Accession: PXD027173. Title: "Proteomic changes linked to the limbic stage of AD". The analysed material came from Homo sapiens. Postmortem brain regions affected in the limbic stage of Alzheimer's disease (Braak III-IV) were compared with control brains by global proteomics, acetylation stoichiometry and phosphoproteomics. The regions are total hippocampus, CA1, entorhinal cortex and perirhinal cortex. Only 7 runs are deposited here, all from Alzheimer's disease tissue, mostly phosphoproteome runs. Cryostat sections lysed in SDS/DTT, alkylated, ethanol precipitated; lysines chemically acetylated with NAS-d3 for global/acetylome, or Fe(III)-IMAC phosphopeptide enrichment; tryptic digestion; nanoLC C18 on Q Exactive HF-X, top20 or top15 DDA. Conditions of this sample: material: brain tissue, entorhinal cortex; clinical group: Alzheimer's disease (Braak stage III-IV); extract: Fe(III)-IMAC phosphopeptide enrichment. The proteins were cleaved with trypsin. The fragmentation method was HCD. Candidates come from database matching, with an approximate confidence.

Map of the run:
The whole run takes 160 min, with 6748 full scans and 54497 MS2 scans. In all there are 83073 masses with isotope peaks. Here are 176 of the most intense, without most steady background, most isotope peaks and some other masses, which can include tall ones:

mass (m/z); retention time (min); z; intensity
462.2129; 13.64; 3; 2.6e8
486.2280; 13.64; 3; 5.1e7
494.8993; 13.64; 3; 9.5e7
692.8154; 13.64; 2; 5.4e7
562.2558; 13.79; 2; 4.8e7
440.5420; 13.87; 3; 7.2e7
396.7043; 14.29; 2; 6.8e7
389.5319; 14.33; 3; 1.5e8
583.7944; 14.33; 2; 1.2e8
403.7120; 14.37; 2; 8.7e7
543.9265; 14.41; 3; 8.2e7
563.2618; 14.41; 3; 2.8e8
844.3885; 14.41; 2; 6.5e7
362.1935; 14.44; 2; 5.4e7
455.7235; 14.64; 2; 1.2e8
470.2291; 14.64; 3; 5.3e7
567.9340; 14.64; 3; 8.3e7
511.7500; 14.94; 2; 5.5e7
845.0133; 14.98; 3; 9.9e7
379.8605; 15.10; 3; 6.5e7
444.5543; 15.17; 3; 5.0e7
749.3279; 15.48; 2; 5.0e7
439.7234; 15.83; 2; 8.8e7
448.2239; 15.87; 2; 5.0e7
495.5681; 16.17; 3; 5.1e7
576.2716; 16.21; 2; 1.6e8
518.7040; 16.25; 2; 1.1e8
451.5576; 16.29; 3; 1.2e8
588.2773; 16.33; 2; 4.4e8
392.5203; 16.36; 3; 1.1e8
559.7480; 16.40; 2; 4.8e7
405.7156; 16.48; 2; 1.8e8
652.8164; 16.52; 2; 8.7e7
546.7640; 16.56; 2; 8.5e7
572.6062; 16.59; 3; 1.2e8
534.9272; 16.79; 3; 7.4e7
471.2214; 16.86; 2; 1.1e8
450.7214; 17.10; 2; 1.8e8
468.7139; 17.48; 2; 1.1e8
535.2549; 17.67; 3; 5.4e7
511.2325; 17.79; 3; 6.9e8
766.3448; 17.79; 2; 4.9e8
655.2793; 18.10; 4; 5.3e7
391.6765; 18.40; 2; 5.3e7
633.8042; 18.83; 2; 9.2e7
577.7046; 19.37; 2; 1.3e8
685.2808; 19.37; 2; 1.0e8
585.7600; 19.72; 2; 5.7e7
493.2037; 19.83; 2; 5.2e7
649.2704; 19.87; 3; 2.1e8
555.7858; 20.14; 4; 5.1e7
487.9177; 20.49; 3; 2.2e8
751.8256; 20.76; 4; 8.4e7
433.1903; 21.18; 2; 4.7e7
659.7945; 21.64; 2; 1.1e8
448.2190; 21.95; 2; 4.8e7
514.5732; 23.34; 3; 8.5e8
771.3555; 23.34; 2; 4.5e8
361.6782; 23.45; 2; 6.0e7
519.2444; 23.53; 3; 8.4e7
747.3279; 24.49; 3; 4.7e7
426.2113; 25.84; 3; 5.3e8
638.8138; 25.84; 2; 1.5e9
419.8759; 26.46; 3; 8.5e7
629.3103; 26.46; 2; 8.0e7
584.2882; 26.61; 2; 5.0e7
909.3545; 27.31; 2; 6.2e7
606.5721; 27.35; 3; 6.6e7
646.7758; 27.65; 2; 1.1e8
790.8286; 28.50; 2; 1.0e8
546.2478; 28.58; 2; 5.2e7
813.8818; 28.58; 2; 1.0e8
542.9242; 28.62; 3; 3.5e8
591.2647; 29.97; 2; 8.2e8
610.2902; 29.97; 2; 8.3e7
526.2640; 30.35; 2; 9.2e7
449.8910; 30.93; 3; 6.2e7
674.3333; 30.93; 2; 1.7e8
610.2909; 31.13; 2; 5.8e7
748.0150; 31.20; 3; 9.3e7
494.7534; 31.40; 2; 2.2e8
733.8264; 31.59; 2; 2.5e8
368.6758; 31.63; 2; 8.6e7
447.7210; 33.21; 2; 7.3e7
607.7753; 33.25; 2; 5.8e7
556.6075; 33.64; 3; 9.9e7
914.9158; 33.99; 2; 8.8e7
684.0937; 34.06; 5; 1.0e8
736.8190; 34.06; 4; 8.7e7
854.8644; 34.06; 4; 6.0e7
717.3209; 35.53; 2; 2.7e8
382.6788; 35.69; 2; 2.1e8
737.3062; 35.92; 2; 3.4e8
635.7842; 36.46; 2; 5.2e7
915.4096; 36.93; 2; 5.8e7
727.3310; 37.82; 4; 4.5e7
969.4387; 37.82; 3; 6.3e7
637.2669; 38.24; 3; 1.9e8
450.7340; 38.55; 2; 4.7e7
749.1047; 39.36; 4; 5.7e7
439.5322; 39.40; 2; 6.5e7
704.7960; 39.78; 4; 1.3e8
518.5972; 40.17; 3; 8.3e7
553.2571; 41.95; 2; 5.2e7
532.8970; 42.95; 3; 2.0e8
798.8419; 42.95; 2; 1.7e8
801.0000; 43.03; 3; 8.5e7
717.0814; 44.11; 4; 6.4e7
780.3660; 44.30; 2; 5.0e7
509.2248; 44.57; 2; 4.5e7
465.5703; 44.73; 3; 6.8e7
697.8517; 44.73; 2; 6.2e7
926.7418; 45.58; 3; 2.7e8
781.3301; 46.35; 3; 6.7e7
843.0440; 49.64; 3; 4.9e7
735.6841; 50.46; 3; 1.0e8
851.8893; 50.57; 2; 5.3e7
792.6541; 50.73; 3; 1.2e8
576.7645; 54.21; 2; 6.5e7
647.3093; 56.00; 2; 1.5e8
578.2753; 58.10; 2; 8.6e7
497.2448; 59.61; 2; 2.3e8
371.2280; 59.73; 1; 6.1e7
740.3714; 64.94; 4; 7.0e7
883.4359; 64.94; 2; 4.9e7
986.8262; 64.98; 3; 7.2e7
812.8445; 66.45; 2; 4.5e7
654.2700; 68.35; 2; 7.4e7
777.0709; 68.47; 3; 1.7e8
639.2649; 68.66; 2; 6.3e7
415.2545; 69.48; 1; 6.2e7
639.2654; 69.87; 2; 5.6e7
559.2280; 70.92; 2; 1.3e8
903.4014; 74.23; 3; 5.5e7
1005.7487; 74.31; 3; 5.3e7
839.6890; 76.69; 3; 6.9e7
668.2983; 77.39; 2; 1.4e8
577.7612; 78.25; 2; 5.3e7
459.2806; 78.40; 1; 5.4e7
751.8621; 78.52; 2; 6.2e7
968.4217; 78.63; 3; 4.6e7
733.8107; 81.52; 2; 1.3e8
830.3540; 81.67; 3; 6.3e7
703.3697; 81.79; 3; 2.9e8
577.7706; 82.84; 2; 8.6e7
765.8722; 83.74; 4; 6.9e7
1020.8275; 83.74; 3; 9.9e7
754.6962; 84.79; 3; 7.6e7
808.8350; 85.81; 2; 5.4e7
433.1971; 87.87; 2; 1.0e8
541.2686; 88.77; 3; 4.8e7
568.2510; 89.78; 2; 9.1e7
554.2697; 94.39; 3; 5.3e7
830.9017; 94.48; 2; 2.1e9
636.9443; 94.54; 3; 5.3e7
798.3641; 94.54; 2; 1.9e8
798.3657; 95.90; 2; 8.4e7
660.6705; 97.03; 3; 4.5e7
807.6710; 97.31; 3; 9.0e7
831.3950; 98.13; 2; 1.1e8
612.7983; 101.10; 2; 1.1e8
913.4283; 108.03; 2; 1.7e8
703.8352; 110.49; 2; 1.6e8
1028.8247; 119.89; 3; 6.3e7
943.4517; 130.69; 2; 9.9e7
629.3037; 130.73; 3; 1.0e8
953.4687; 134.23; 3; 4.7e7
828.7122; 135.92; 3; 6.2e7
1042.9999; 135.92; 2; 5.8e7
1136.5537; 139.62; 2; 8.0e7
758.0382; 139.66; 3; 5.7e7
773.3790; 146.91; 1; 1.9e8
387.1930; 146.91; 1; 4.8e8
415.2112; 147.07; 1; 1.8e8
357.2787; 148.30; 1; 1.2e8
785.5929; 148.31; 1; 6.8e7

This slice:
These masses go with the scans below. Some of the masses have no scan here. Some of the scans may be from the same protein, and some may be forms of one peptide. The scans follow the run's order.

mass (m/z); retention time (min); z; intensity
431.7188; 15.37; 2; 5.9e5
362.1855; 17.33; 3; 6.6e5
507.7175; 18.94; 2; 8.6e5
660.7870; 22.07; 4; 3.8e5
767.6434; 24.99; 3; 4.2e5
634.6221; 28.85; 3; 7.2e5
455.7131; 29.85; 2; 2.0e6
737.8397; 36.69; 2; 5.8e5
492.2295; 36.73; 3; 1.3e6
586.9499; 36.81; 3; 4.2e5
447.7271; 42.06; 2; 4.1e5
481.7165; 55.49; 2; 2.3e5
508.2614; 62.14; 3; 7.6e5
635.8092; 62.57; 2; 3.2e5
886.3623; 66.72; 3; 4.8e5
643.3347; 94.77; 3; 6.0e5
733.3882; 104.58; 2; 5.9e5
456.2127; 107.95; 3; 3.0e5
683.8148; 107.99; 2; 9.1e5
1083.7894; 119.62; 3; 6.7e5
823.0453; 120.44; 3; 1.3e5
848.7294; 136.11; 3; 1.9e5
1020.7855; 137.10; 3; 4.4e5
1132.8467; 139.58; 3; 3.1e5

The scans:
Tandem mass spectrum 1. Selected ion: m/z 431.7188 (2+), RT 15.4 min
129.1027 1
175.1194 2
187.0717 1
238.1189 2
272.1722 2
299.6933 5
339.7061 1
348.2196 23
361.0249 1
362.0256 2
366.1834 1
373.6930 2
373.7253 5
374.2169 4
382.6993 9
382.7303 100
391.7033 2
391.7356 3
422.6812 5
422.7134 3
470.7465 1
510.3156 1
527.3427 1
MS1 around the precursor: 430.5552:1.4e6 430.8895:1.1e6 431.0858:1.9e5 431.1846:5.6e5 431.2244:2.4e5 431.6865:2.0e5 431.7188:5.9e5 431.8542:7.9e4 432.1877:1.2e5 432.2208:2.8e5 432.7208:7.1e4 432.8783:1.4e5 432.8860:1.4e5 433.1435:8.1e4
Interpretation: S[Phospho]PAVRPR
Est. probability: 0.99
Lower-ranked matches: none
Protein: Microtubule-associated serine/threonine-protein kinase 1 (MAST1, Q9Y2H9)
Peak labels: y1 = 175.1194 | y2 = 272.1722 | y4 = 527.3427 | y5 2+ = 299.6933 | y6 2+ = 348.2196 | y4-NH3 = 510.3156 | y6-NH3 2+ = 339.7061 | b3-H3PO4 = 238.1189 | precursor-H3PO4 2+ = 382.7303 | precursor-H2O 2+ = 422.7134

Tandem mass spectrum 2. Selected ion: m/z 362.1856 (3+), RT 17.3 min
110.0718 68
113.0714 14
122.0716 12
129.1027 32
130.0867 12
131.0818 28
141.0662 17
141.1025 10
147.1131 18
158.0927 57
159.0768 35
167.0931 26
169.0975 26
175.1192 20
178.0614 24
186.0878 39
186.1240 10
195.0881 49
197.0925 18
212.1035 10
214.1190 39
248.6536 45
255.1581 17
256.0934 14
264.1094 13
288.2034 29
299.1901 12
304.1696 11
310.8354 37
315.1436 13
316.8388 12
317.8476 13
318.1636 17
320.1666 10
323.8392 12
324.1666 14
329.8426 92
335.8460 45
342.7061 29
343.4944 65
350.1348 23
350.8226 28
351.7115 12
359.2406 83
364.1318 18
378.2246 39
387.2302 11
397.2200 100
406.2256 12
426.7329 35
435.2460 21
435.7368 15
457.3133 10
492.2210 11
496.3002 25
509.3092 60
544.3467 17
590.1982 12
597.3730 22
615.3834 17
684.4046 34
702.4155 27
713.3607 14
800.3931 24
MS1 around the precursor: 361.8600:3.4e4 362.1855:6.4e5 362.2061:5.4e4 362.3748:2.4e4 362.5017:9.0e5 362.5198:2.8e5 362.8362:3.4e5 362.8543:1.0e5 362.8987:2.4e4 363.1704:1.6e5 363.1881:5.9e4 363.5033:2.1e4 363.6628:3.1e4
Interpretation: VNASASS[Phospho]LKK
Est. probability: 0.70
Lower-ranked matches: VNASAS[Phospho]SLKK [0.20]
Localization is not certain.
Protein: Fascin (FSCN1, Q16658)
Peak labels for the first candidate: y1 = 147.1131 | y6 = 713.3607 | y7 = 800.3931 | b2 = 214.1190 | y1-H2O = 129.1027 | y1-NH3 = 130.0867 | y4-H3PO4 = 457.3133 | y5-H3PO4 = 544.3467 | y6-H3PO4 = 615.3834 | y7-H3PO4 = 702.4155 | y7-H3PO4 2+ = 351.7115 | y8-H3PO4 2+ = 387.2302 | b2-NH3 = 197.0925 | a2 = 186.1240

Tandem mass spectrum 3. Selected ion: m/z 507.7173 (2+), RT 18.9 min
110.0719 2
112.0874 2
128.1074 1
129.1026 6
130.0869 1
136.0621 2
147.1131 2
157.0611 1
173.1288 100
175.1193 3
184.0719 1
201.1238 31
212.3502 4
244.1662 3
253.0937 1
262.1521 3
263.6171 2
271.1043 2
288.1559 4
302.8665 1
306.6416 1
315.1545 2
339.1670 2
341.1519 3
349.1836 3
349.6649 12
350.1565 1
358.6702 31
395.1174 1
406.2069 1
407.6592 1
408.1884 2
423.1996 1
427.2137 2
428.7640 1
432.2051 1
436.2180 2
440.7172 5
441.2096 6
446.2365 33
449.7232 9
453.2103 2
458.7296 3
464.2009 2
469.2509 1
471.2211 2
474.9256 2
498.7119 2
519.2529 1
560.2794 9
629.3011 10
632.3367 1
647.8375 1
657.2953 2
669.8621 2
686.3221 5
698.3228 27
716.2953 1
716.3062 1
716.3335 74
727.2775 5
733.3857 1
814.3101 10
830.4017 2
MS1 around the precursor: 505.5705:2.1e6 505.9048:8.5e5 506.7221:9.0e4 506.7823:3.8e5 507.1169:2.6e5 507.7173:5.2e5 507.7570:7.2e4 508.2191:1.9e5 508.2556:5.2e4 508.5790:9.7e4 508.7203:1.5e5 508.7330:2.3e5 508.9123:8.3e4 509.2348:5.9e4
Interpretation: SLSS[Phospho]NPSSR
Est. probability: 0.99
Lower-ranked matches: none
Protein: Microtubule-associated serine/threonine-protein kinase 1 (MAST1, Q9Y2H9) (or a close relative)
Peak labels: y1 = 175.1193 | y2 = 262.1521 | y3 = 349.1836 | y4 = 446.2365 | y5 = 560.2794 | y6 = 727.2775 | y7 = 814.3101 | y7 2+ = 407.6592 | y8 2+ = 464.2009 | b2 = 201.1238 | b3 = 288.1559 | y6-H3PO4 = 629.3011 | y6-H3PO4 2+ = 315.1545 | y7-H3PO4 = 716.3335 | y7-H3PO4 2+ = 358.6702 | b5-H3PO4 = 471.2211 | a2 = 173.1288 | precursor-H3PO4 2+ = 458.7296 | precursor-H2O 2+ = 498.7119 | immonium R-NH3 = 112.0874

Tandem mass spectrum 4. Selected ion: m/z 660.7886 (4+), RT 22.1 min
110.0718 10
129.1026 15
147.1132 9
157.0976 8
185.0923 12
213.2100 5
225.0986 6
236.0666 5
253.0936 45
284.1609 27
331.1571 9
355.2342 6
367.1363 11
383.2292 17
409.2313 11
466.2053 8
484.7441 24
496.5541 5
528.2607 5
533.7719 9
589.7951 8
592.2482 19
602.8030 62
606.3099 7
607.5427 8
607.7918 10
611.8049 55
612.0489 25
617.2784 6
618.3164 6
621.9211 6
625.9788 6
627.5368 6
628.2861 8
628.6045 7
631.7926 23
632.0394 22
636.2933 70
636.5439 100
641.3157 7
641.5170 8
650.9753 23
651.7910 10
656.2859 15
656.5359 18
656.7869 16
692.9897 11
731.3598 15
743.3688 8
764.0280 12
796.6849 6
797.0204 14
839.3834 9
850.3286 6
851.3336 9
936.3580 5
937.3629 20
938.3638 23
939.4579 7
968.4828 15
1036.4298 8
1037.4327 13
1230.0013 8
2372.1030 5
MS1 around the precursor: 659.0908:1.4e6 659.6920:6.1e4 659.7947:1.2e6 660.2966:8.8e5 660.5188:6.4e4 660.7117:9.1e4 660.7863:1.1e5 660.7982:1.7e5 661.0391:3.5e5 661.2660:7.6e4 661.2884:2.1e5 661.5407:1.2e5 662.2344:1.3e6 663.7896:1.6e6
Interpretation: DHNVGS[Phospho]PPKS[Phospho]PTHASPQHTQTEK
Est. probability: 0.90
Lower-ranked matches: none
Protein: Bridge-like lipid transfer protein family member 3B (BLTP3B, A0JNW5)
Peak labels: y1 = 147.1132 | y5 = 606.3099 | y6 = 743.3688 | y8 = 968.4828 | y8 2+ = 484.7441 | y9 2+ = 528.2607 | y13 2+ = 731.3598 | y17 3+ = 650.9753 | y21 3+ = 796.6849 | b2 = 253.0936 | b3 = 367.1363 | b4 = 466.2053 | y1-H2O = 129.1026 | b6-H3PO4 = 592.2482 | a2 = 225.0986 | precursor-H3PO4 4+ = 636.2933 | precursor-H2O 4+ = 656.2859 | precursor-NH3 4+ = 656.5359 | immonium H = 110.0718 | precursor-H3PO4 4+ M+1 = 636.5439 | precursor-NH3 4+ M+1 = 656.7869 | y21 3+ M+1 = 797.0204

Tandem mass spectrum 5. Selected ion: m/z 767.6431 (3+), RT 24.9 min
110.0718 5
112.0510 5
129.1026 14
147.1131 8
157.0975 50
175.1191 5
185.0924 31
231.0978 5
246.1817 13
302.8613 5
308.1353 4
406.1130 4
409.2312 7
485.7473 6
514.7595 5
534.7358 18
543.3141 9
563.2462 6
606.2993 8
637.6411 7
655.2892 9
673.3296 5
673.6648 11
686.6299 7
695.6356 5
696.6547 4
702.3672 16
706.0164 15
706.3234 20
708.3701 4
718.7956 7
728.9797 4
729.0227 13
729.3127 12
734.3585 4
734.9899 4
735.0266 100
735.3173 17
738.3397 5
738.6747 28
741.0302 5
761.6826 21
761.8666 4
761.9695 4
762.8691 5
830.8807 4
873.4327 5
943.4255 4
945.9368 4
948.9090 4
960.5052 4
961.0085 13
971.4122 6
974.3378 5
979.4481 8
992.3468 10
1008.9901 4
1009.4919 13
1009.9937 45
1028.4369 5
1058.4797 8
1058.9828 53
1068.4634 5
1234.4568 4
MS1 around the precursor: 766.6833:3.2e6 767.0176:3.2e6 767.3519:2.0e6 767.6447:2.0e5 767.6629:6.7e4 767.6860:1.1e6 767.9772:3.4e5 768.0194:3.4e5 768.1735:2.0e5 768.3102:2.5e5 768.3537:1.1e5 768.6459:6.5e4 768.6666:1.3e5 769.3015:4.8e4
Interpretation: HS[Phospho]TPSNSSNPSGPPSPNS[Phospho]PHR
Est. probability: 0.35
Lower-ranked matches: HST[Phospho]PSNSSNPSGPPSPNS[Phospho]PHR [0.20]; HS[Phospho]TPSNSSNPSGPPS[Phospho]PNSPHR [0.20]; HST[Phospho]PSNSSNPSGPPS[Phospho]PNSPHR [0.10]
Localization is not certain.
Protein: Serine/threonine-protein kinase MRCK beta (CDC42BPB, Q9Y5S2)
Peak labels for the first candidate: y1 = 175.1191 | y3 = 409.2312 | y8 = 971.4122 | y9 = 1068.4634 | y9 2+ = 534.7358 | y10 2+ = 563.2462 | y12 2+ = 655.2892 | b3 = 406.1130 | b9 = 992.3468 | y8-H3PO4 = 873.4327 | y9-H3PO4 2+ = 485.7473 | y12-H3PO4 2+ = 606.2993 | b3-H3PO4 = 308.1353 | b9-H2O = 974.3378 | precursor-H3PO4 3+ = 734.9899 | precursor-NH3 3+ = 761.9695 | immonium H = 110.0718

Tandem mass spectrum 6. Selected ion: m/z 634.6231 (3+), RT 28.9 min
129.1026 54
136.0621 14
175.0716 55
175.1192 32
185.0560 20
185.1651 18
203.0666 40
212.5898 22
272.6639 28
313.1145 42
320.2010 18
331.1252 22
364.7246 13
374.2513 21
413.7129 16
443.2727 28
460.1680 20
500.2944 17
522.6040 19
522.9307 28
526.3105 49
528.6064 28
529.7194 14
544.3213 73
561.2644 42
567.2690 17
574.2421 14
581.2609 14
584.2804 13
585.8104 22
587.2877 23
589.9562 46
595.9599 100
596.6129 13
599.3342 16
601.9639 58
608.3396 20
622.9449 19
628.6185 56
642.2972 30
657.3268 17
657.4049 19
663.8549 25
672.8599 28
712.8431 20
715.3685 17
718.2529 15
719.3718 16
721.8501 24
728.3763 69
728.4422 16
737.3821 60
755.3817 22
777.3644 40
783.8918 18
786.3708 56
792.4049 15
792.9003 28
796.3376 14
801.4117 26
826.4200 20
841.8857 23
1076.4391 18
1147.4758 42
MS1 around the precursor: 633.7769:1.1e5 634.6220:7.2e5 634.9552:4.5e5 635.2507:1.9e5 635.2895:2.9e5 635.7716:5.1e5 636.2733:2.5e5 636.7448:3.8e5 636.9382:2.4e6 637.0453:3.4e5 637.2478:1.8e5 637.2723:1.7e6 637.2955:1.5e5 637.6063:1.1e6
Interpretation: DSQEEEKTEALTS[Phospho]AKR
Est. probability: 0.98
Lower-ranked matches: none
Protein: Gelsolin (GSN, P06396)
Peak labels: y1 = 175.1192 | y3 = 374.2513 | y5 = 642.2972 | y6 = 755.3817 | y7 = 826.4200 | y7 2+ = 413.7129 | y11 2+ = 657.3268 | y12 2+ = 721.8501 | y13 2+ = 786.3708 | y14 3+ = 567.2690 | b2 = 203.0666 | b3 = 331.1252 | b4 = 460.1680 | b6 = 718.2529 | b9 = 1076.4391 | b10 = 1147.4758 | b10 2+ = 574.2421 | y4-H3PO4 = 443.2727 | y5-H3PO4 = 544.3213 | y5-H3PO4 2+ = 272.6639 | y6-H3PO4 = 657.4049 | y7-H3PO4 = 728.4422 | y7-H3PO4 2+ = 364.7246 | y11-H3PO4 2+ = 608.3396 | y12-H3PO4 2+ = 672.8599 | y12-H2O 2+ = 712.8431 | y13-H2O 2+ = 777.3644 | y14-H3PO4 2+ = 801.4117 | y14-NH3 2+ = 841.8857 | b2-H2O = 185.0560 | b3-H2O = 313.1145 | b9-H2O 2+ = 529.7194 | a2 = 175.0716 | precursor-H3PO4 3+ = 601.9639 | precursor-H2O 3+ = 628.6185

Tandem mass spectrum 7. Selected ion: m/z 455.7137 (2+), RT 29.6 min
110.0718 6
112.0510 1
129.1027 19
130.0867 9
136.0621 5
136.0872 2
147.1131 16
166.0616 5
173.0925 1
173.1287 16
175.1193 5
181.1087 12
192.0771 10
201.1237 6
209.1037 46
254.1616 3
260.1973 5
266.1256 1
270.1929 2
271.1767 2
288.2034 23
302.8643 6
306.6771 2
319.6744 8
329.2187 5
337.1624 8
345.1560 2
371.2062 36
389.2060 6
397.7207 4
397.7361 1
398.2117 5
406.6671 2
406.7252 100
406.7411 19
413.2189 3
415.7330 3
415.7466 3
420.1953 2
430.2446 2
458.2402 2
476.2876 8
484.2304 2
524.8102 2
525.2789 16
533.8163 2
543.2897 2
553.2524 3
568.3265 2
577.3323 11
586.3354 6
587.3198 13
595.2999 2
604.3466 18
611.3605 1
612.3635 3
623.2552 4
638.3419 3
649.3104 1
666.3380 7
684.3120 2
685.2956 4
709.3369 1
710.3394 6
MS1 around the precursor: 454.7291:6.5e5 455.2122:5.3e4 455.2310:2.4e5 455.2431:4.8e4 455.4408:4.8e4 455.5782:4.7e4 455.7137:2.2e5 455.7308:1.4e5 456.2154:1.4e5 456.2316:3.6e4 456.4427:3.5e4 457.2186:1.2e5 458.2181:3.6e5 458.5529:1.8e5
Interpretation: AHQFS[Phospho]IK
Est. probability: 0.95
Lower-ranked matches: none
Protein: Serine/threonine-protein kinase MRCK beta (CDC42BPB, Q9Y5S2)
Peak labels: y1 = 147.1131 | y2 = 260.1973 | y6 2+ = 420.1953 | b2 = 209.1037 | b3 = 337.1624 | b4 = 484.2304 | y1-H2O = 129.1027 | y1-NH3 = 130.0867 | y3-H3PO4 = 329.2187 | y4-H3PO4 = 476.2876 | y5-H3PO4 = 604.3466 | y5-H2O = 684.3120 | y5-NH3 = 685.2956 | y6-H3PO4 2+ = 371.2062 | b5-H3PO4 = 553.2524 | b6-H3PO4 = 666.3380 | a2 = 181.1087 | precursor-H3PO4 2+ = 406.7252 | internal-HQ = 266.1256 | immonium H = 110.0718

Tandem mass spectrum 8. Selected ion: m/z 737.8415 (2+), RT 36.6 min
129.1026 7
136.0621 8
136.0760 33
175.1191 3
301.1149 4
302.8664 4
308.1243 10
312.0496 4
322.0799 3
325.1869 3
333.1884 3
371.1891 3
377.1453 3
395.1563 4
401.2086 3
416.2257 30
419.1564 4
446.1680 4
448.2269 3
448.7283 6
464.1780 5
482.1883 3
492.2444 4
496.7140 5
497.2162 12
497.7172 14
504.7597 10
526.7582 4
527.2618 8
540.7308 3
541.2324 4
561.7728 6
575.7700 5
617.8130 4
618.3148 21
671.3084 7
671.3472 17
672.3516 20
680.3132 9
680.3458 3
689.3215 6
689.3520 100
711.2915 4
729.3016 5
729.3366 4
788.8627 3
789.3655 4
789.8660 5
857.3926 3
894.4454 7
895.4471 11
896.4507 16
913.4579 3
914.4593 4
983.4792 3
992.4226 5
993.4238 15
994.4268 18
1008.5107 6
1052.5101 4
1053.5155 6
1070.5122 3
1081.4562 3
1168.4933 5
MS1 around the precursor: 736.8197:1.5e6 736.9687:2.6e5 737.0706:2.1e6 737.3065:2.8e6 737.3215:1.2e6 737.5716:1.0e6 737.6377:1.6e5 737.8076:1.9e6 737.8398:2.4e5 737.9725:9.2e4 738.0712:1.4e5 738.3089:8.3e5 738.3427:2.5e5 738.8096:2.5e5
Interpretation: AALS[Phospho]PVQEHETGR
Est. probability: 0.90
Lower-ranked matches: none
Protein: Microtubule-associated serine/threonine-protein kinase 1 (MAST1, Q9Y2H9)
Peak labels: y1 = 175.1191 | y3 = 333.1884 | y9 = 1052.5101 | y9 2+ = 526.7582 | y6-NH3 = 711.2915 | y11-H3PO4 2+ = 617.8130 | b4-H3PO4 = 325.1869 | precursor-NH3 2+ = 729.3366

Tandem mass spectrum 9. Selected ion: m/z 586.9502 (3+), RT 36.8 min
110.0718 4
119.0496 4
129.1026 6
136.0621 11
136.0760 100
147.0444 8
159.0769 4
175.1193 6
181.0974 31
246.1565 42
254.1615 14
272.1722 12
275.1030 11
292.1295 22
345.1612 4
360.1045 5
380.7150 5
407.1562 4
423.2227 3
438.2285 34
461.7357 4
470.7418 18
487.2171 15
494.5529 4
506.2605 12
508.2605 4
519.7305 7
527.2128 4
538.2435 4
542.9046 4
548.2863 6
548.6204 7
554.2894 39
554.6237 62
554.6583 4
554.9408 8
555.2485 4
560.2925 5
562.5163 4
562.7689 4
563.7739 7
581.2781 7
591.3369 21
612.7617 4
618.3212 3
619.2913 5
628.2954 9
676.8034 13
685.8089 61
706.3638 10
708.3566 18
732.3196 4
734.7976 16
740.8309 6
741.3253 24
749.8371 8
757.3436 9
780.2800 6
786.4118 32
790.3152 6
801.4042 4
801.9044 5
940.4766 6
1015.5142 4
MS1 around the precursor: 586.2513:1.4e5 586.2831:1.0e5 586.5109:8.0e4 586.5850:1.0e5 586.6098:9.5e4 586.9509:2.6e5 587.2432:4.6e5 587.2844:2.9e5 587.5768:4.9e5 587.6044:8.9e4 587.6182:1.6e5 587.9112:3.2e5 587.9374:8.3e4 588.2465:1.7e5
Interpretation: RPPRPSS[Phospho]DPAGSLDAR
Est. probability: 0.50
Lower-ranked matches: RPPRPS[Phospho]SDPAGSLDAR [0.35]
Localization is not certain.
Protein: Microtubule-associated serine/threonine-protein kinase 1 (MAST1, Q9Y2H9)
Peak labels for the first candidate: y1 = 175.1193 | y2 = 246.1565 | y3 2+ = 181.0974 | y6 = 618.3212 | y8 = 786.4118 | b2 = 254.1615 | b8 2+ = 487.2171 | b14 2+ = 757.3436 | b7-H3PO4 2+ = 380.7150 | b8-H3PO4 2+ = 438.2285 | b14-H3PO4 2+ = 708.3566 | precursor-H3PO4 3+ = 554.2894 | precursor-NH3 3+ = 581.2781 | precursor-H3PO4 3+ M+1 = 554.6237

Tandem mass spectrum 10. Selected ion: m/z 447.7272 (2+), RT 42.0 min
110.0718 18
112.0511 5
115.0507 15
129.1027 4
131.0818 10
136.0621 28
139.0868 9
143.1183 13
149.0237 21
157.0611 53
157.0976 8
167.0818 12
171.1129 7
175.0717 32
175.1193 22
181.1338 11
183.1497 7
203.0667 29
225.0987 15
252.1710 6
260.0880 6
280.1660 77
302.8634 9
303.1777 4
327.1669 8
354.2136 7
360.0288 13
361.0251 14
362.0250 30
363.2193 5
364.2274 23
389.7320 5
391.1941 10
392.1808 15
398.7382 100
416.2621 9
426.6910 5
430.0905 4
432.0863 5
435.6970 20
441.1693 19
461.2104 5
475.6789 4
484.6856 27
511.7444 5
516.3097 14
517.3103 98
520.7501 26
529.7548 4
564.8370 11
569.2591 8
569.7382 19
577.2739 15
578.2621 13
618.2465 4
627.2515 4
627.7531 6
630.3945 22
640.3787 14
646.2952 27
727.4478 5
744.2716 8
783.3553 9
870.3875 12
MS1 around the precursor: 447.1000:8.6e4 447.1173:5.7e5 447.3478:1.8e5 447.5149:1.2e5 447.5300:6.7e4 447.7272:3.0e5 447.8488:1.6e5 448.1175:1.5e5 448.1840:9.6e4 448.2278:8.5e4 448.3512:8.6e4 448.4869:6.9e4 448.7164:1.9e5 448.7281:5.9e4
Interpretation: S[Phospho]PITIQR
Est. probability: 0.99
Lower-ranked matches: none
Protein: Microtubule-associated serine/threonine-protein kinase 1 (MAST1, Q9Y2H9)
Peak labels: y1 = 175.1193 | y2 = 303.1777 | y3 = 416.2621 | y4 = 517.3103 | y5 = 630.3945 | y6 = 727.4478 | y6 2+ = 364.2274 | b2-H3PO4 = 167.0818 | b3-H3PO4 = 280.1660 | precursor-H3PO4 2+ = 398.7382

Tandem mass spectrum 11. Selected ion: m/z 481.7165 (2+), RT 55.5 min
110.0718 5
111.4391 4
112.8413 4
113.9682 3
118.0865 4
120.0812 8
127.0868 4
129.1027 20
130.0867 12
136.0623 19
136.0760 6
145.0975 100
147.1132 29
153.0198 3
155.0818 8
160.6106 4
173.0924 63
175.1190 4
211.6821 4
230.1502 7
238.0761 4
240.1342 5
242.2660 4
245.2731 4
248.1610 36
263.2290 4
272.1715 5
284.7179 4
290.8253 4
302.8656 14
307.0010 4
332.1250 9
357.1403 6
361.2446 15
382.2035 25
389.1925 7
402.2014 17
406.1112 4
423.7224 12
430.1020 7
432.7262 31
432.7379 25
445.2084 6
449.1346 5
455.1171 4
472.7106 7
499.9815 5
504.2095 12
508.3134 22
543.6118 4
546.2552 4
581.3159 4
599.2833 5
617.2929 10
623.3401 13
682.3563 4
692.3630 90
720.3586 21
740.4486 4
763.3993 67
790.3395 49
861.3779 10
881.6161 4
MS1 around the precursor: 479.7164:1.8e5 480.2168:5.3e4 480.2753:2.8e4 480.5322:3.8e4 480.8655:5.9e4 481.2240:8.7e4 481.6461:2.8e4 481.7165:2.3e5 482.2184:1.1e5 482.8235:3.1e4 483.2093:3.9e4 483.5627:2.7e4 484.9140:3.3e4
Interpretation: TAS[Phospho]DFITK
Est. probability: 0.99
Lower-ranked matches: none
Protein: Gelsolin (GSN, P06396)
Peak labels: y1 = 147.1132 | y2 = 248.1610 | y3 = 361.2446 | y4 = 508.3134 | y5 = 623.3401 | y6 = 790.3395 | y7 = 861.3779 | b2 = 173.0924 | b4 = 455.1171 | y1-H2O = 129.1027 | y1-NH3 = 130.0867 | y2-H2O = 230.1502 | y6-H3PO4 = 692.3630 | y7-H3PO4 = 763.3993 | y7-H3PO4 2+ = 382.2035 | b2-H2O = 155.0818 | b4-H3PO4 = 357.1403 | b5-H3PO4 = 504.2095 | b6-H3PO4 = 617.2929 | a2 = 145.0975 | precursor-H3PO4 2+ = 432.7262 | precursor-H2O 2+ = 472.7106 | internal-S[Phospho]DF = 430.1020 | immonium F = 120.0812

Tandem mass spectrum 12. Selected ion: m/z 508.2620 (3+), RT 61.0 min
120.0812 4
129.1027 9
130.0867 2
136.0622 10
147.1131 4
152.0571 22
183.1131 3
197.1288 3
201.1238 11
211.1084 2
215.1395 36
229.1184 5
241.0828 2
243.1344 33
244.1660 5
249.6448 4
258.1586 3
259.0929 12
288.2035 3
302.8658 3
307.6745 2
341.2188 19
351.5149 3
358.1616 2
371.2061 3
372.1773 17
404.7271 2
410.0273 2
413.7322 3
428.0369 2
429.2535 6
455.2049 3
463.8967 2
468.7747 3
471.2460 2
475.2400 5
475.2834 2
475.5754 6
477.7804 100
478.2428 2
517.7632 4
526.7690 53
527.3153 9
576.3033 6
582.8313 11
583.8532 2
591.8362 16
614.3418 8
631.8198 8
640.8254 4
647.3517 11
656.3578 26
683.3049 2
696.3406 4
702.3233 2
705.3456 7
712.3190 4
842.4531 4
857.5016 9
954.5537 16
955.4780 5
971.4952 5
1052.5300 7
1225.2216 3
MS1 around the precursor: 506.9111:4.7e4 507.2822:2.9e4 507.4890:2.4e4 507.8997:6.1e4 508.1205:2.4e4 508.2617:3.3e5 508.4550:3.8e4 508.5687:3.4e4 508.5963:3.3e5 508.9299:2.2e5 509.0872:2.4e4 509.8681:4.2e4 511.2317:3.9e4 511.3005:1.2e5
Interpretation: unidentified

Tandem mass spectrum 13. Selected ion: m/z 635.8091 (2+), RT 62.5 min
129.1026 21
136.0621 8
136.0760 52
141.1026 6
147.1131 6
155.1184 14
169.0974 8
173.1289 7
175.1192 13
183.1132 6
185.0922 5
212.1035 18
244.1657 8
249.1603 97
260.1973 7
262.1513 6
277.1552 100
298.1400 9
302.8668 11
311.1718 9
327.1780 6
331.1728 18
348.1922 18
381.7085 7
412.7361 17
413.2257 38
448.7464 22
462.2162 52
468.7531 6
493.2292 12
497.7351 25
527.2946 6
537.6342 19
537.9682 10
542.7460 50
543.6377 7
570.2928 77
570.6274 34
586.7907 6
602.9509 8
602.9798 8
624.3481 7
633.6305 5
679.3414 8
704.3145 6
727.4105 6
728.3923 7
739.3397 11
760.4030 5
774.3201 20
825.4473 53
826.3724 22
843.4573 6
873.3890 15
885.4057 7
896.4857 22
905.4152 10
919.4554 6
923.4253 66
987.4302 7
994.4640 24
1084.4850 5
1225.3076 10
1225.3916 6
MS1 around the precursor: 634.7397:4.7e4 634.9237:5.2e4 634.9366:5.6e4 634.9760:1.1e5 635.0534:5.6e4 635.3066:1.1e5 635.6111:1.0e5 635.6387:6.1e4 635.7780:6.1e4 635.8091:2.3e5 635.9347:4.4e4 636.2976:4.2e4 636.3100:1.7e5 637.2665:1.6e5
Interpretation: YLAPSGPS[Phospho]GTLK
Est. probability: 0.65
Lower-ranked matches: YLAPSGPSGT[Phospho]LK [0.30]
Localization is not certain.
Protein: Fascin (FSCN1, Q16658)
Peak labels for the first candidate: y1 = 147.1131 | y2 = 260.1973 | y7 = 739.3397 | y8 = 826.3724 | y9 = 923.4253 | y9 2+ = 462.2162 | y10 = 994.4640 | y10 2+ = 497.7351 | b2 = 277.1552 | b3 = 348.1922 | y1-H2O = 129.1026 | y8-H3PO4 = 728.3923 | y9-H3PO4 = 825.4473 | y9-H2O = 905.4152 | y9-H3PO4 2+ = 413.2257 | y10-H3PO4 = 896.4857 | y10-H3PO4 2+ = 448.7464 | a2 = 249.1603 | internal-AP-CO = 141.1026 | internal-AP = 169.0974 | internal-PS = 185.0922 | immonium Y = 136.0760

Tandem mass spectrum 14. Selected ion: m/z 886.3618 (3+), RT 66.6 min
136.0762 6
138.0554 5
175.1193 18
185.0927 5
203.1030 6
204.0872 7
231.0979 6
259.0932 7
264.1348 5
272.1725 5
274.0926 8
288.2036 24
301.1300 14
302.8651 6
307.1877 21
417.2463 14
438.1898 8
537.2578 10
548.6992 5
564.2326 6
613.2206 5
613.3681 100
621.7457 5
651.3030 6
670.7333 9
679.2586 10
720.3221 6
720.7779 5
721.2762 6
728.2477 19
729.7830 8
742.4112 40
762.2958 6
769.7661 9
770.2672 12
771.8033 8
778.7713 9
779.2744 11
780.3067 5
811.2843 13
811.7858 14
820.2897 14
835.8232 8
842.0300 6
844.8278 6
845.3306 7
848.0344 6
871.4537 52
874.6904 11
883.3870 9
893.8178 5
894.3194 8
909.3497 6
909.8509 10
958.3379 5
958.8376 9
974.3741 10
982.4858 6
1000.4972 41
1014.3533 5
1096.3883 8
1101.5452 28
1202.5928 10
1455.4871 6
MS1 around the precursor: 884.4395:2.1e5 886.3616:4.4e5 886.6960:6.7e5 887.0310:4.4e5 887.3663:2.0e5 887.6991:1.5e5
Interpretation: YHHVNS[Phospho]YDEDDTTEEEPVEIR
Est. probability: 0.99
Lower-ranked matches: none
Protein: Microtubule-associated serine/threonine-protein kinase 1 (MAST1, Q9Y2H9)
Peak labels: y1 = 175.1193 | y2 = 288.2036 | y3 = 417.2463 | y5 = 613.3681 | y5 2+ = 307.1877 | y6 = 742.4112 | y7 = 871.4537 | y8 = 1000.4972 | y9 = 1101.5452 | y10 = 1202.5928 | b2 = 301.1300 | b3 = 438.1898 | b4 = 537.2578 | b5 = 651.3030 | b8 = 1096.3883 | b8 2+ = 548.6992 | b9 2+ = 613.2206 | b10 2+ = 670.7333 | b11 = 1455.4871 | b11 2+ = 728.2477 | b12 2+ = 778.7713 | b14 2+ = 893.8178 | b15 2+ = 958.3379 | y8-H2O = 982.4858 | b6-H3PO4 = 720.3221 | b7-H3PO4 = 883.3870 | b9-H3PO4 2+ = 564.2326 | b10-H3PO4 2+ = 621.7457 | b11-H3PO4 2+ = 679.2586 | b12-H3PO4 2+ = 729.7830 | b12-H2O 2+ = 769.7661 | b13-H3PO4 2+ = 780.3067 | b13-H2O 2+ = 820.2897 | b14-H3PO4 2+ = 844.8278 | b15-H3PO4 2+ = 909.3497 | b16-NH3 2+ = 1014.3533 | internal-TT-H2O = 185.0927 | internal-TT = 203.1030 | internal-TE = 231.0979 | internal-EE = 259.0932 | immonium Y = 136.0762 | b12-H2O 2+ M+1 = 770.2672 | b12 2+ M+1 = 779.2744 | b14-H3PO4 2+ M+1 = 845.3306 | b14 2+ M+1 = 894.3194 | b15-H3PO4 2+ M+1 = 909.8509 | b15 2+ M+1 = 958.8376

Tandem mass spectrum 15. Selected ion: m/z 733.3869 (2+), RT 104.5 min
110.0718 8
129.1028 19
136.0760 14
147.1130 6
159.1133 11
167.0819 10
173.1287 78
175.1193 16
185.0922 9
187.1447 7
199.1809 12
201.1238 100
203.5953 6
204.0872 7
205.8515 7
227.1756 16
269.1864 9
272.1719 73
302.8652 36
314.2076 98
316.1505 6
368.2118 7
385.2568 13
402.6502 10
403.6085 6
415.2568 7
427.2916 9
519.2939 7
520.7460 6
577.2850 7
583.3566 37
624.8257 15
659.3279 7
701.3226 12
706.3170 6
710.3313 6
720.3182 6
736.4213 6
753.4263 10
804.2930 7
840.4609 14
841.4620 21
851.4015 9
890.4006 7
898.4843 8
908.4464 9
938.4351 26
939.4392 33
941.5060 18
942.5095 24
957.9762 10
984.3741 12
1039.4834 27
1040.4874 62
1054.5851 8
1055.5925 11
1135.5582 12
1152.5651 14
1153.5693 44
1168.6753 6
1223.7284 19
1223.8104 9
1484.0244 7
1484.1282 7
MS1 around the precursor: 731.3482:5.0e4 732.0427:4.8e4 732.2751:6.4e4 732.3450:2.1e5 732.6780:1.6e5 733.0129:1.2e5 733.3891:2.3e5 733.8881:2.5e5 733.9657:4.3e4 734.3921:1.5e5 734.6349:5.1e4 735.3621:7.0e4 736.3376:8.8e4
Interpretation: SLILTSTS[Phospho]PTLPR
Est. probability: 0.80
Lower-ranked matches: SLILTST[Phospho]SPTLPR [0.15]
Localization is not certain.
Protein: Microtubule-associated serine/threonine-protein kinase 1 (MAST1, Q9Y2H9)
Peak labels for the first candidate: y1 = 175.1193 | y2 = 272.1719 | y3 = 385.2568 | y5 = 583.3566 | y7 = 851.4015 | y8 = 938.4351 | y9 = 1039.4834 | y10 = 1152.5651 | b2 = 201.1238 | b3 = 314.2076 | b4 = 427.2916 | y7-H3PO4 = 753.4263 | y8-H3PO4 = 840.4609 | y9-H3PO4 = 941.5060 | y10-H3PO4 = 1054.5851 | a2 = 173.1287 | internal-LI-CO = 199.1809 | internal-LI = 227.1756 | internal-ILTS = 415.2568

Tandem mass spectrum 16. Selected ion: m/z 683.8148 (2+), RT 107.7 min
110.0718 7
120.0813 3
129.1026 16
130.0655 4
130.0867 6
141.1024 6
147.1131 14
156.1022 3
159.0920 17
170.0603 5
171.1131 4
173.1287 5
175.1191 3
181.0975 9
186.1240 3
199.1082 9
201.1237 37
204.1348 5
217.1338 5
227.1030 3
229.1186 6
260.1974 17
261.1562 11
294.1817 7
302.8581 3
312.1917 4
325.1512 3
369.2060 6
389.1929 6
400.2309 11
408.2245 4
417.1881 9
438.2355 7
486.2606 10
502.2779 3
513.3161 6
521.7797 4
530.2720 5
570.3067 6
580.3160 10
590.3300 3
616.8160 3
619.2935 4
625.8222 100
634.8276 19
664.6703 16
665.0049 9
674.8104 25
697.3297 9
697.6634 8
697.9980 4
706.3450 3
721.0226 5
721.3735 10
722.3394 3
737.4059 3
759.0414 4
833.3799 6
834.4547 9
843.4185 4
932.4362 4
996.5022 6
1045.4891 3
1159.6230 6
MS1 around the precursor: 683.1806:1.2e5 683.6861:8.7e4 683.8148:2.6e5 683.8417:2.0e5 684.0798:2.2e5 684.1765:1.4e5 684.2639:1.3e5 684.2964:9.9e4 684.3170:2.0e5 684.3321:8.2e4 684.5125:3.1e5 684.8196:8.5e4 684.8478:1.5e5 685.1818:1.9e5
Interpretation: EPAHLMS[Phospho]LFGGK
Est. probability: 0.99
Lower-ranked matches: none
Protein: Gelsolin (GSN, P06396)
Peak labels: y1 = 147.1131 | y2 = 204.1348 | y3 = 261.1562 | y4 = 408.2245 | y8 = 932.4362 | y11 2+ = 619.2935 | b2 = 227.1030 | y1-H2O = 129.1026 | y1-NH3 = 130.0867 | y2-H2O = 186.1240 | y6-H3PO4 = 590.3300 | y7-H3PO4 = 721.3735 | y8-H3PO4 = 834.4547 | y9-H3PO4 2+ = 486.2606 | y10-H3PO4 2+ = 521.7797 | y11-H3PO4 2+ = 570.3067 | b4-H2O = 417.1881 | b5-H2O = 530.2720 | a2 = 199.1082 | precursor-H3PO4 2+ = 634.8276 | precursor-H2O 2+ = 674.8104 | immonium H = 110.0718 | immonium F = 120.0813

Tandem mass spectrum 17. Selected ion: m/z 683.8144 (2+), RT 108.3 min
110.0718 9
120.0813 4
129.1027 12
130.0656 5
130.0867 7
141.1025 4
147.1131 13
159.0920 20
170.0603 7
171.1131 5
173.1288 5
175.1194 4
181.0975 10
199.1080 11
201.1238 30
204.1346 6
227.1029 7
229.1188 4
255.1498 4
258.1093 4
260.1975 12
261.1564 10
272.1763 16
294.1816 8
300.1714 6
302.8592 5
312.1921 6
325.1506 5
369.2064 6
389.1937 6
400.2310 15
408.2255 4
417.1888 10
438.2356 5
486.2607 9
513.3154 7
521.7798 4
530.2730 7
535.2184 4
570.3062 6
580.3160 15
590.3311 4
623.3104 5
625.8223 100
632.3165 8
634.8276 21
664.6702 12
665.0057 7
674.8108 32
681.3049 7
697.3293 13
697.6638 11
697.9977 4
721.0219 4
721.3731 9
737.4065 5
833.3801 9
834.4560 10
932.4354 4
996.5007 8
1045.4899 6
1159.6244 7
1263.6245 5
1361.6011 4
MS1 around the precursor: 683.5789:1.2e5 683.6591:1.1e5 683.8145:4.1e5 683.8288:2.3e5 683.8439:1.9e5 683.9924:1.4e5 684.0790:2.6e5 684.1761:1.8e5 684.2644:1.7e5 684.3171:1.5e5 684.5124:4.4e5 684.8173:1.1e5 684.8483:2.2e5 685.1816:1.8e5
Same precursor as scan 16. Shared peaks include scan 16's b2, y1, y2, y3, y4 and y8.
Interpretation: EPAHLMS[Phospho]LFGGK
Est. probability: 0.99
Lower-ranked matches: none
Protein: Gelsolin (GSN, P06396)
Peak labels: y1 = 147.1131 | y2 = 204.1346 | y3 = 261.1564 | y4 = 408.2255 | y8 = 932.4354 | b2 = 227.1029 | y1-H2O = 129.1027 | y1-NH3 = 130.0867 | y6-H3PO4 = 590.3311 | y7-H3PO4 = 721.3731 | y8-H3PO4 = 834.4560 | y9-H3PO4 2+ = 486.2607 | y10-H3PO4 2+ = 521.7798 | y11-H3PO4 2+ = 570.3062 | b4-H2O = 417.1888 | b5-H2O = 530.2730 | a2 = 199.1080 | precursor-H3PO4 2+ = 634.8276 | precursor-H2O 2+ = 674.8108 | immonium H = 110.0718 | immonium F = 120.0813

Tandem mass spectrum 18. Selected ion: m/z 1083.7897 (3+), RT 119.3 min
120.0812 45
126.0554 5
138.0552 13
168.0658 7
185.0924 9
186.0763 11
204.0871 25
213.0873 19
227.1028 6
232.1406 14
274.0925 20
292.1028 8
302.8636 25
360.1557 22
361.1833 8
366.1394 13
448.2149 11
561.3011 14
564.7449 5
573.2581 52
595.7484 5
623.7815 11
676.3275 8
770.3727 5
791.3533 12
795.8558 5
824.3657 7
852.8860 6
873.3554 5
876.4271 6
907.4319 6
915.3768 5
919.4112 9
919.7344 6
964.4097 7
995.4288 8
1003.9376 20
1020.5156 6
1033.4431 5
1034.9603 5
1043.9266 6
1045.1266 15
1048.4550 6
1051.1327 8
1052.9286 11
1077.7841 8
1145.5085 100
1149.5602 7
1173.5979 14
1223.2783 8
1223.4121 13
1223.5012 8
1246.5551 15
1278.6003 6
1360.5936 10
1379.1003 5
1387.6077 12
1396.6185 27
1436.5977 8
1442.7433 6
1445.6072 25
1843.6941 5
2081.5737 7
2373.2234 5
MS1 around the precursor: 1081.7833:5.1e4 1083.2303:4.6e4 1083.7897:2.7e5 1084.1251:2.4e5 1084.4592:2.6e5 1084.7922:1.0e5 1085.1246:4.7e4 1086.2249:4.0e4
Interpretation: DPFPDVVHLEEQDS[Phospho]GGSNTPEQDDLSEGR
Est. probability: 0.98
Lower-ranked matches: none
Protein: Microtubule-associated serine/threonine-protein kinase 1 (MAST1, Q9Y2H9)
Peak labels: y2 = 232.1406 | y3 = 361.1833 | y4 = 448.2149 | y5 = 561.3011 | y6 = 676.3275 | y7 = 791.3533 | y8 = 919.4112 | y9 = 1048.4550 | y10 = 1145.5085 | y10 2+ = 573.2581 | y11 = 1246.5551 | y11 2+ = 623.7815 | y12 = 1360.5936 | y17 = 1843.6941 | y26 2+ = 1445.6072 | b2 = 213.0873 | b3 = 360.1557 | b7 = 770.3727 | b8 = 907.4319 | b9 = 1020.5156 | b10 = 1149.5602 | b11 = 1278.6003 | b15 2+ = 873.3554 | b19 2+ = 1052.9286 | y10-NH3 2+ = 564.7449 | y26-H3PO4 2+ = 1396.6185 | b14-H3PO4 2+ = 795.8558 | b15-H3PO4 2+ = 824.3657 | b16-H3PO4 2+ = 852.8860 | b19-H3PO4 2+ = 1003.9376 | b19-H2O 2+ = 1043.9266 | a2 = 185.0924 | precursor-H3PO4 3+ = 1051.1327 | precursor-H2O 3+ = 1077.7841 | internal-PE = 227.1028 | immonium F = 120.0812

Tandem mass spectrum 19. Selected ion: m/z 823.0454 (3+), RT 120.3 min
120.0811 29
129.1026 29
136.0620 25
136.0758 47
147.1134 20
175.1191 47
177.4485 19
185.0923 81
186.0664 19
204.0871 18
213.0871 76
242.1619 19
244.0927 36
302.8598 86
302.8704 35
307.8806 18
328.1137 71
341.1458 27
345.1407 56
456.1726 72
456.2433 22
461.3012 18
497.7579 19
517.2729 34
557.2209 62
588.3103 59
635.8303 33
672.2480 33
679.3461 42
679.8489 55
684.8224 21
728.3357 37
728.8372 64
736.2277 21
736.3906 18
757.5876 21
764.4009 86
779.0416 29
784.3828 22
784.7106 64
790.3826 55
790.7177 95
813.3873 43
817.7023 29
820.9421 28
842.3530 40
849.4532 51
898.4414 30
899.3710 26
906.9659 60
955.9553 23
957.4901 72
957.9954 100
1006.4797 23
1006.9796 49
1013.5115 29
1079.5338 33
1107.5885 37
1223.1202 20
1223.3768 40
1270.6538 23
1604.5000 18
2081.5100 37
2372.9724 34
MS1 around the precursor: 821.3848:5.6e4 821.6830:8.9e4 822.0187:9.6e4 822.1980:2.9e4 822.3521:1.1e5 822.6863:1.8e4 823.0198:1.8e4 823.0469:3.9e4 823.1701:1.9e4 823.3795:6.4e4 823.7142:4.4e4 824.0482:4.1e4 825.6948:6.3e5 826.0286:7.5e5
Interpretation: DPDQTDGLGLSYLS[Phospho]SHIANVER
Est. probability: 0.65
Lower-ranked matches: DPDQTDGLGLSYLSS[Phospho]HIANVER [0.35]
Localization is not certain.
Protein: Gelsolin (GSN, P06396)
Peak labels for the first candidate: y1 = 175.1191 | y4 = 517.2729 | y5 = 588.3103 | y11 2+ = 684.8224 | y12 2+ = 728.3357 | y14 2+ = 813.3873 | y16 2+ = 898.4414 | y17 2+ = 955.9553 | y18 2+ = 1006.4797 | b2 = 213.0871 | b3 = 328.1137 | b4 = 456.1726 | b5 = 557.2209 | b6 = 672.2480 | b8 = 842.3530 | b9 = 899.3710 | y9-H3PO4 2+ = 497.7579 | y10-H3PO4 = 1107.5885 | y11-H3PO4 = 1270.6538 | y11-H3PO4 2+ = 635.8303 | y12-H3PO4 2+ = 679.3461 | y14-H3PO4 2+ = 764.4009 | y15-H3PO4 2+ = 820.9421 | y16-H3PO4 2+ = 849.4532 | y17-H3PO4 2+ = 906.9659 | y18-H3PO4 2+ = 957.4901 | a2 = 185.0923 | precursor-H3PO4 3+ = 790.3826 | internal-DQ = 244.0927 | internal-PDQ = 341.1458 | internal-DQT = 345.1407 | immonium Y = 136.0758 | y12-H3PO4 2+ M+1 = 679.8489 | y12 2+ M+1 = 728.8372 | precursor-H3PO4 3+ M+1 = 790.7177 | y18-H3PO4 2+ M+1 = 957.9954 | y18 2+ M+1 = 1006.9796

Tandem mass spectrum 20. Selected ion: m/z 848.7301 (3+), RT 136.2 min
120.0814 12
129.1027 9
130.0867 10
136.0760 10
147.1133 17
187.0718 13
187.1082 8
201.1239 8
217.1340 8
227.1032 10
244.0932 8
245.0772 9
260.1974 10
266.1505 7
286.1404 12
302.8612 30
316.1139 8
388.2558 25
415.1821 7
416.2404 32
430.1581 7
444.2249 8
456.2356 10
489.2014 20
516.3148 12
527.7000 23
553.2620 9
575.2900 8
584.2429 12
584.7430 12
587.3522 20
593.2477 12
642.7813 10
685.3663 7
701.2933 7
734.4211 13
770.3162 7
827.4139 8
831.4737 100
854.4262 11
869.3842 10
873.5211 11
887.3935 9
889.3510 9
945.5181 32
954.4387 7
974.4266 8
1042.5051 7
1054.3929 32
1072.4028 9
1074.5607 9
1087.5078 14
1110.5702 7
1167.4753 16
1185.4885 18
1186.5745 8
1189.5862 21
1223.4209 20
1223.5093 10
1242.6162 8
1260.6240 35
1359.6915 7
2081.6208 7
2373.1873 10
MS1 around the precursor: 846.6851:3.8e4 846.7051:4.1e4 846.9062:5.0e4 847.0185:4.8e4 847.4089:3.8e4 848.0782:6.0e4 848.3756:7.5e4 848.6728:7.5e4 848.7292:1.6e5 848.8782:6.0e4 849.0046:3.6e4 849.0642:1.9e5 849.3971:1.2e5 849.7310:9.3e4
Interpretation: VSN[Deamidated]GAGT[Phospho]MSVSLVADENPFAQGALK
Est. probability: 0.90
Lower-ranked matches: none
Protein: Gelsolin (GSN, P06396)
Peak labels: y1 = 147.1133 | y2 = 260.1974 | y4 = 388.2558 | y5 = 516.3148 | y6 = 587.3522 | y7 = 734.4211 | y8 = 831.4737 | y8 2+ = 416.2404 | y9 = 945.5181 | y10 = 1074.5607 | y11 = 1189.5862 | y12 = 1260.6240 | y13 = 1359.6915 | b2 = 187.1082 | b11 = 1072.4028 | b12 = 1185.4885 | y1-H2O = 129.1027 | y1-NH3 = 130.0867 | y12-H2O = 1242.6162 | b8-H3PO4 = 701.2933 | b10-H3PO4 = 887.3935 | b11-H3PO4 = 974.4266 | b11-H2O = 1054.3929 | b12-H3PO4 = 1087.5078 | b12-H2O = 1167.4753 | b13-H3PO4 = 1186.5745 | internal-AD = 187.0718 | internal-SL = 201.1239 | internal-EN = 244.0932 | internal-DE = 245.0772 | internal-VAD = 286.1404 | internal-ADE = 316.1139 | internal-VADE = 415.1821 | internal-ADEN = 430.1581 | internal-PFAQ = 444.2249 | immonium F = 120.0814

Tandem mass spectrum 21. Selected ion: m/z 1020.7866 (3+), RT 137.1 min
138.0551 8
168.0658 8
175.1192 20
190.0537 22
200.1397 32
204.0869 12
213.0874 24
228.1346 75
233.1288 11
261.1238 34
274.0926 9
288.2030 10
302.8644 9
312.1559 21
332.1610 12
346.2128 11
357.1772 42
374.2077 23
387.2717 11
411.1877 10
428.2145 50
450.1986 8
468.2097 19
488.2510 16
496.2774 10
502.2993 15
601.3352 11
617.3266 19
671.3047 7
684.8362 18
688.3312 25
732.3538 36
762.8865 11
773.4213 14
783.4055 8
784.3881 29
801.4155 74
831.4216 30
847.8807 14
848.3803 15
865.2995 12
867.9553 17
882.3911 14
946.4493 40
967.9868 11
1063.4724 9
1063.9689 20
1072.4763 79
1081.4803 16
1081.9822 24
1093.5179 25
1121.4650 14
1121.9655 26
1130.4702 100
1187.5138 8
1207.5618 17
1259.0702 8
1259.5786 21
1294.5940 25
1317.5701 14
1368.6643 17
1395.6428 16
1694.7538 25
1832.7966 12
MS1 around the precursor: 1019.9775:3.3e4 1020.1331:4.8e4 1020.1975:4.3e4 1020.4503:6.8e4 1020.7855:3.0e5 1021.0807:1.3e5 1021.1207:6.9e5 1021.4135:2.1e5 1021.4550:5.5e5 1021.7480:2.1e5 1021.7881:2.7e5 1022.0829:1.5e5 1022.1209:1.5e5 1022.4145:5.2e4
Interpretation: NLEAPYIPDVSS[Phospho]PSDTSNFDVDDDVLR
Est. probability: 0.95
Lower-ranked matches: none
Protein: Serine/threonine-protein kinase MRCK beta (CDC42BPB, Q9Y5S2)
Peak labels: y1 = 175.1192 | y2 = 288.2030 | y3 = 387.2717 | y4 = 502.2993 | y5 = 617.3266 | y6 = 732.3538 | y7 = 831.4216 | y8 = 946.4493 | y9 = 1093.5179 | y10 = 1207.5618 | y11 = 1294.5940 | y12 = 1395.6428 | y15 = 1694.7538 | y15 2+ = 847.8807 | y20 2+ = 1130.4702 | b2 = 228.1346 | b3 = 357.1772 | b4 = 428.2145 | b6 = 688.3312 | b7 = 801.4155 | y16-H3PO4 2+ = 882.3911 | y20-H3PO4 2+ = 1081.4803 | y20-H2O 2+ = 1121.4650 | y20-NH3 2+ = 1121.9655 | b4-NH3 = 411.1877 | b6-NH3 = 671.3047 | b7-H2O = 783.4055 | b7-NH3 = 784.3881 | a2 = 200.1397 | a7 = 773.4213 | internal-PD = 213.0874 | internal-PY-CO = 233.1288 | internal-PY = 261.1238 | internal-PDV = 312.1559 | internal-APY = 332.1610 | internal-PYI = 374.2077 | internal-TSNF = 450.1986 | y15 2+ M+1 = 848.3803 | y20-H3PO4 2+ M+1 = 1081.9822

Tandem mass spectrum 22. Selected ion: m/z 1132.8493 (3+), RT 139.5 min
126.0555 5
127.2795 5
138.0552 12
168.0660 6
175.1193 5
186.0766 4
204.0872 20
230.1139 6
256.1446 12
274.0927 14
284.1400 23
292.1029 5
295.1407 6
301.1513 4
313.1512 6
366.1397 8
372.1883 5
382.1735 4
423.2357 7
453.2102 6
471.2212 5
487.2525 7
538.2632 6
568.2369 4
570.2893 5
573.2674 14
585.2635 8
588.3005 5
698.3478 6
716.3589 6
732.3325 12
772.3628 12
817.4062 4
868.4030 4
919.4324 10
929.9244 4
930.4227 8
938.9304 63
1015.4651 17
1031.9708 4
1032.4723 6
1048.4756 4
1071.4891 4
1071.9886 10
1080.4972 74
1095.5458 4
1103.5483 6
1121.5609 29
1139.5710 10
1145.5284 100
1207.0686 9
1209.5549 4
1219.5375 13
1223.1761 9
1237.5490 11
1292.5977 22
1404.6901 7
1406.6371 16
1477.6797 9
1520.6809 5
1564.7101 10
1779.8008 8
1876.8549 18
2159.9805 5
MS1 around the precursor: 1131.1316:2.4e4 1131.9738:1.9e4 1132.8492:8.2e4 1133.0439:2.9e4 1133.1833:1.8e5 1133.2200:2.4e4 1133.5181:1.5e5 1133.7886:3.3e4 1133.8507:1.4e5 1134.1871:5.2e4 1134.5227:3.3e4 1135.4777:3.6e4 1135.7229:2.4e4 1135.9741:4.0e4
Interpretation: SVTQATQTS[Phospho]PGVPWPSQSANFPEFSFDFTR
Est. probability: 0.98
Lower-ranked matches: none
Protein: Bridge-like lipid transfer protein family member 3B (BLTP3B, A0JNW5)
Peak labels: y1 = 175.1193 | y3 = 423.2357 | y4 = 538.2632 | y6 = 772.3628 | y7 = 919.4324 | y8 = 1048.4756 | y9 = 1145.5284 | y9 2+ = 573.2674 | y10 = 1292.5977 | y11 = 1406.6371 | y12 = 1477.6797 | y13 = 1564.7101 | y15 = 1779.8008 | y16 = 1876.8549 | y16 2+ = 938.9304 | y17 2+ = 1031.9708 | y18 = 2159.9805 | y18 2+ = 1080.4972 | y21 2+ = 1207.0686 | b5 = 487.2525 | b6 = 588.3005 | b7 = 716.3589 | b8 = 817.4062 | b12 = 1237.5490 | b14 = 1520.6809 | y16-H2O 2+ = 929.9244 | y16-NH3 2+ = 930.4227 | y18-H2O 2+ = 1071.4891 | y18-NH3 2+ = 1071.9886 | b6-H2O = 570.2893 | b7-H2O = 698.3478 | b12-H3PO4 = 1139.5710 | b12-H2O = 1219.5375 | a12 = 1209.5549 | internal-TQ = 230.1139 | internal-PW-CO = 256.1446 | internal-PW = 284.1400 | internal-PSQ-H2O = 295.1407 | internal-TQA = 301.1513 | internal-PSQ = 313.1512 | internal-PSQSA = 471.2212 | internal-PSQSAN = 585.2635 | y17 2+ M+1 = 1032.4723

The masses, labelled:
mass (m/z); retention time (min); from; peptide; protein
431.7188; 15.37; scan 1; S[Phospho]PAVRPR; MAST1
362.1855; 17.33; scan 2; VNASASS[Phospho]LKK (site uncertain); FSCN1
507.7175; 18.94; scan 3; SLSS[Phospho]NPSSR; MAST1 (or a close relative)
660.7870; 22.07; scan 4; DHNVGS[Phospho]PPKS[Phospho]PTHASPQHTQTEK; BLTP3B
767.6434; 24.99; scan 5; HS[Phospho]TPSNSSNPSGPPSPNS[Phospho]PHR (site uncertain); CDC42BPB
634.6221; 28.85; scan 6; DSQEEEKTEALTS[Phospho]AKR; GSN
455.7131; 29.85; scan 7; AHQFS[Phospho]IK; CDC42BPB
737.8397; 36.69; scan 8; AALS[Phospho]PVQEHETGR; MAST1
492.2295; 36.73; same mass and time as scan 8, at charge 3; AALS[Phospho]PVQEHETGR; MAST1
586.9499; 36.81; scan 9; RPPRPSS[Phospho]DPAGSLDAR (site uncertain); MAST1
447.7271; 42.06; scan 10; S[Phospho]PITIQR; MAST1
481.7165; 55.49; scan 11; TAS[Phospho]DFITK; GSN
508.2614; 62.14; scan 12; unassigned; -
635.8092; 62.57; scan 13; YLAPSGPS[Phospho]GTLK (site uncertain); FSCN1
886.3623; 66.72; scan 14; YHHVNS[Phospho]YDEDDTTEEEPVEIR; MAST1
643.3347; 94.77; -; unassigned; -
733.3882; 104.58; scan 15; SLILTSTS[Phospho]PTLPR (site uncertain); MAST1
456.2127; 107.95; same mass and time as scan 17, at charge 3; EPAHLMS[Phospho]LFGGK; GSN
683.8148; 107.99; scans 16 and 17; EPAHLMS[Phospho]LFGGK; GSN
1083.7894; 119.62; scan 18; DPFPDVVHLEEQDS[Phospho]GGSNTPEQDDLSEGR; MAST1
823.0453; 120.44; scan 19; DPDQTDGLGLSYLS[Phospho]SHIANVER (site uncertain); GSN
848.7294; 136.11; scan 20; VSN[Deamidated]GAGT[Phospho]MSVSLVADENPFAQGALK; GSN
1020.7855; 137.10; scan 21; NLEAPYIPDVSS[Phospho]PSDTSNFDVDDDVLR; CDC42BPB
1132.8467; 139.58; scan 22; SVTQATQTS[Phospho]PGVPWPSQSANFPEFSFDFTR; BLTP3B

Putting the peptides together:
- Scans 1, 3, 8, 9, 10, 14, 15 and 18: 8 peptides of Microtubule-associated serine/threonine-protein kinase 1 (MAST1, Q9Y2H9). These scans cover residues 36-48, 152-158, 333-361, 682-702, 821-836, 941-949, 966-972 and 1410-1422 of its 1570 residues. 1 of the peptides could also come from a close relative.
- Scans 2 and 13: 2 peptides of Fascin (FSCN1, Q16658). These scans cover residues 33-42 and 230-241 of its 493 residues.
- Scans 4 and 22: 2 peptides of Bridge-like lipid transfer protein family member 3B (BLTP3B, A0JNW5). These scans cover residues 409-431 and 1394-1423 of its 1464 residues.
- Scans 5, 7 and 21: 3 peptides of Serine/threonine-protein kinase MRCK beta (CDC42BPB, Q9Y5S2). These scans cover residues 352-378, 1025-1031 and 1676-1696 of its 1711 residues.
- Scans 6, 11, 16, 17, 19 and 20: 5 peptides of Gelsolin (GSN, P06396). These scans cover residues 303-327, 361-368, 398-419, 531-542 and 714-729 of its 782 residues.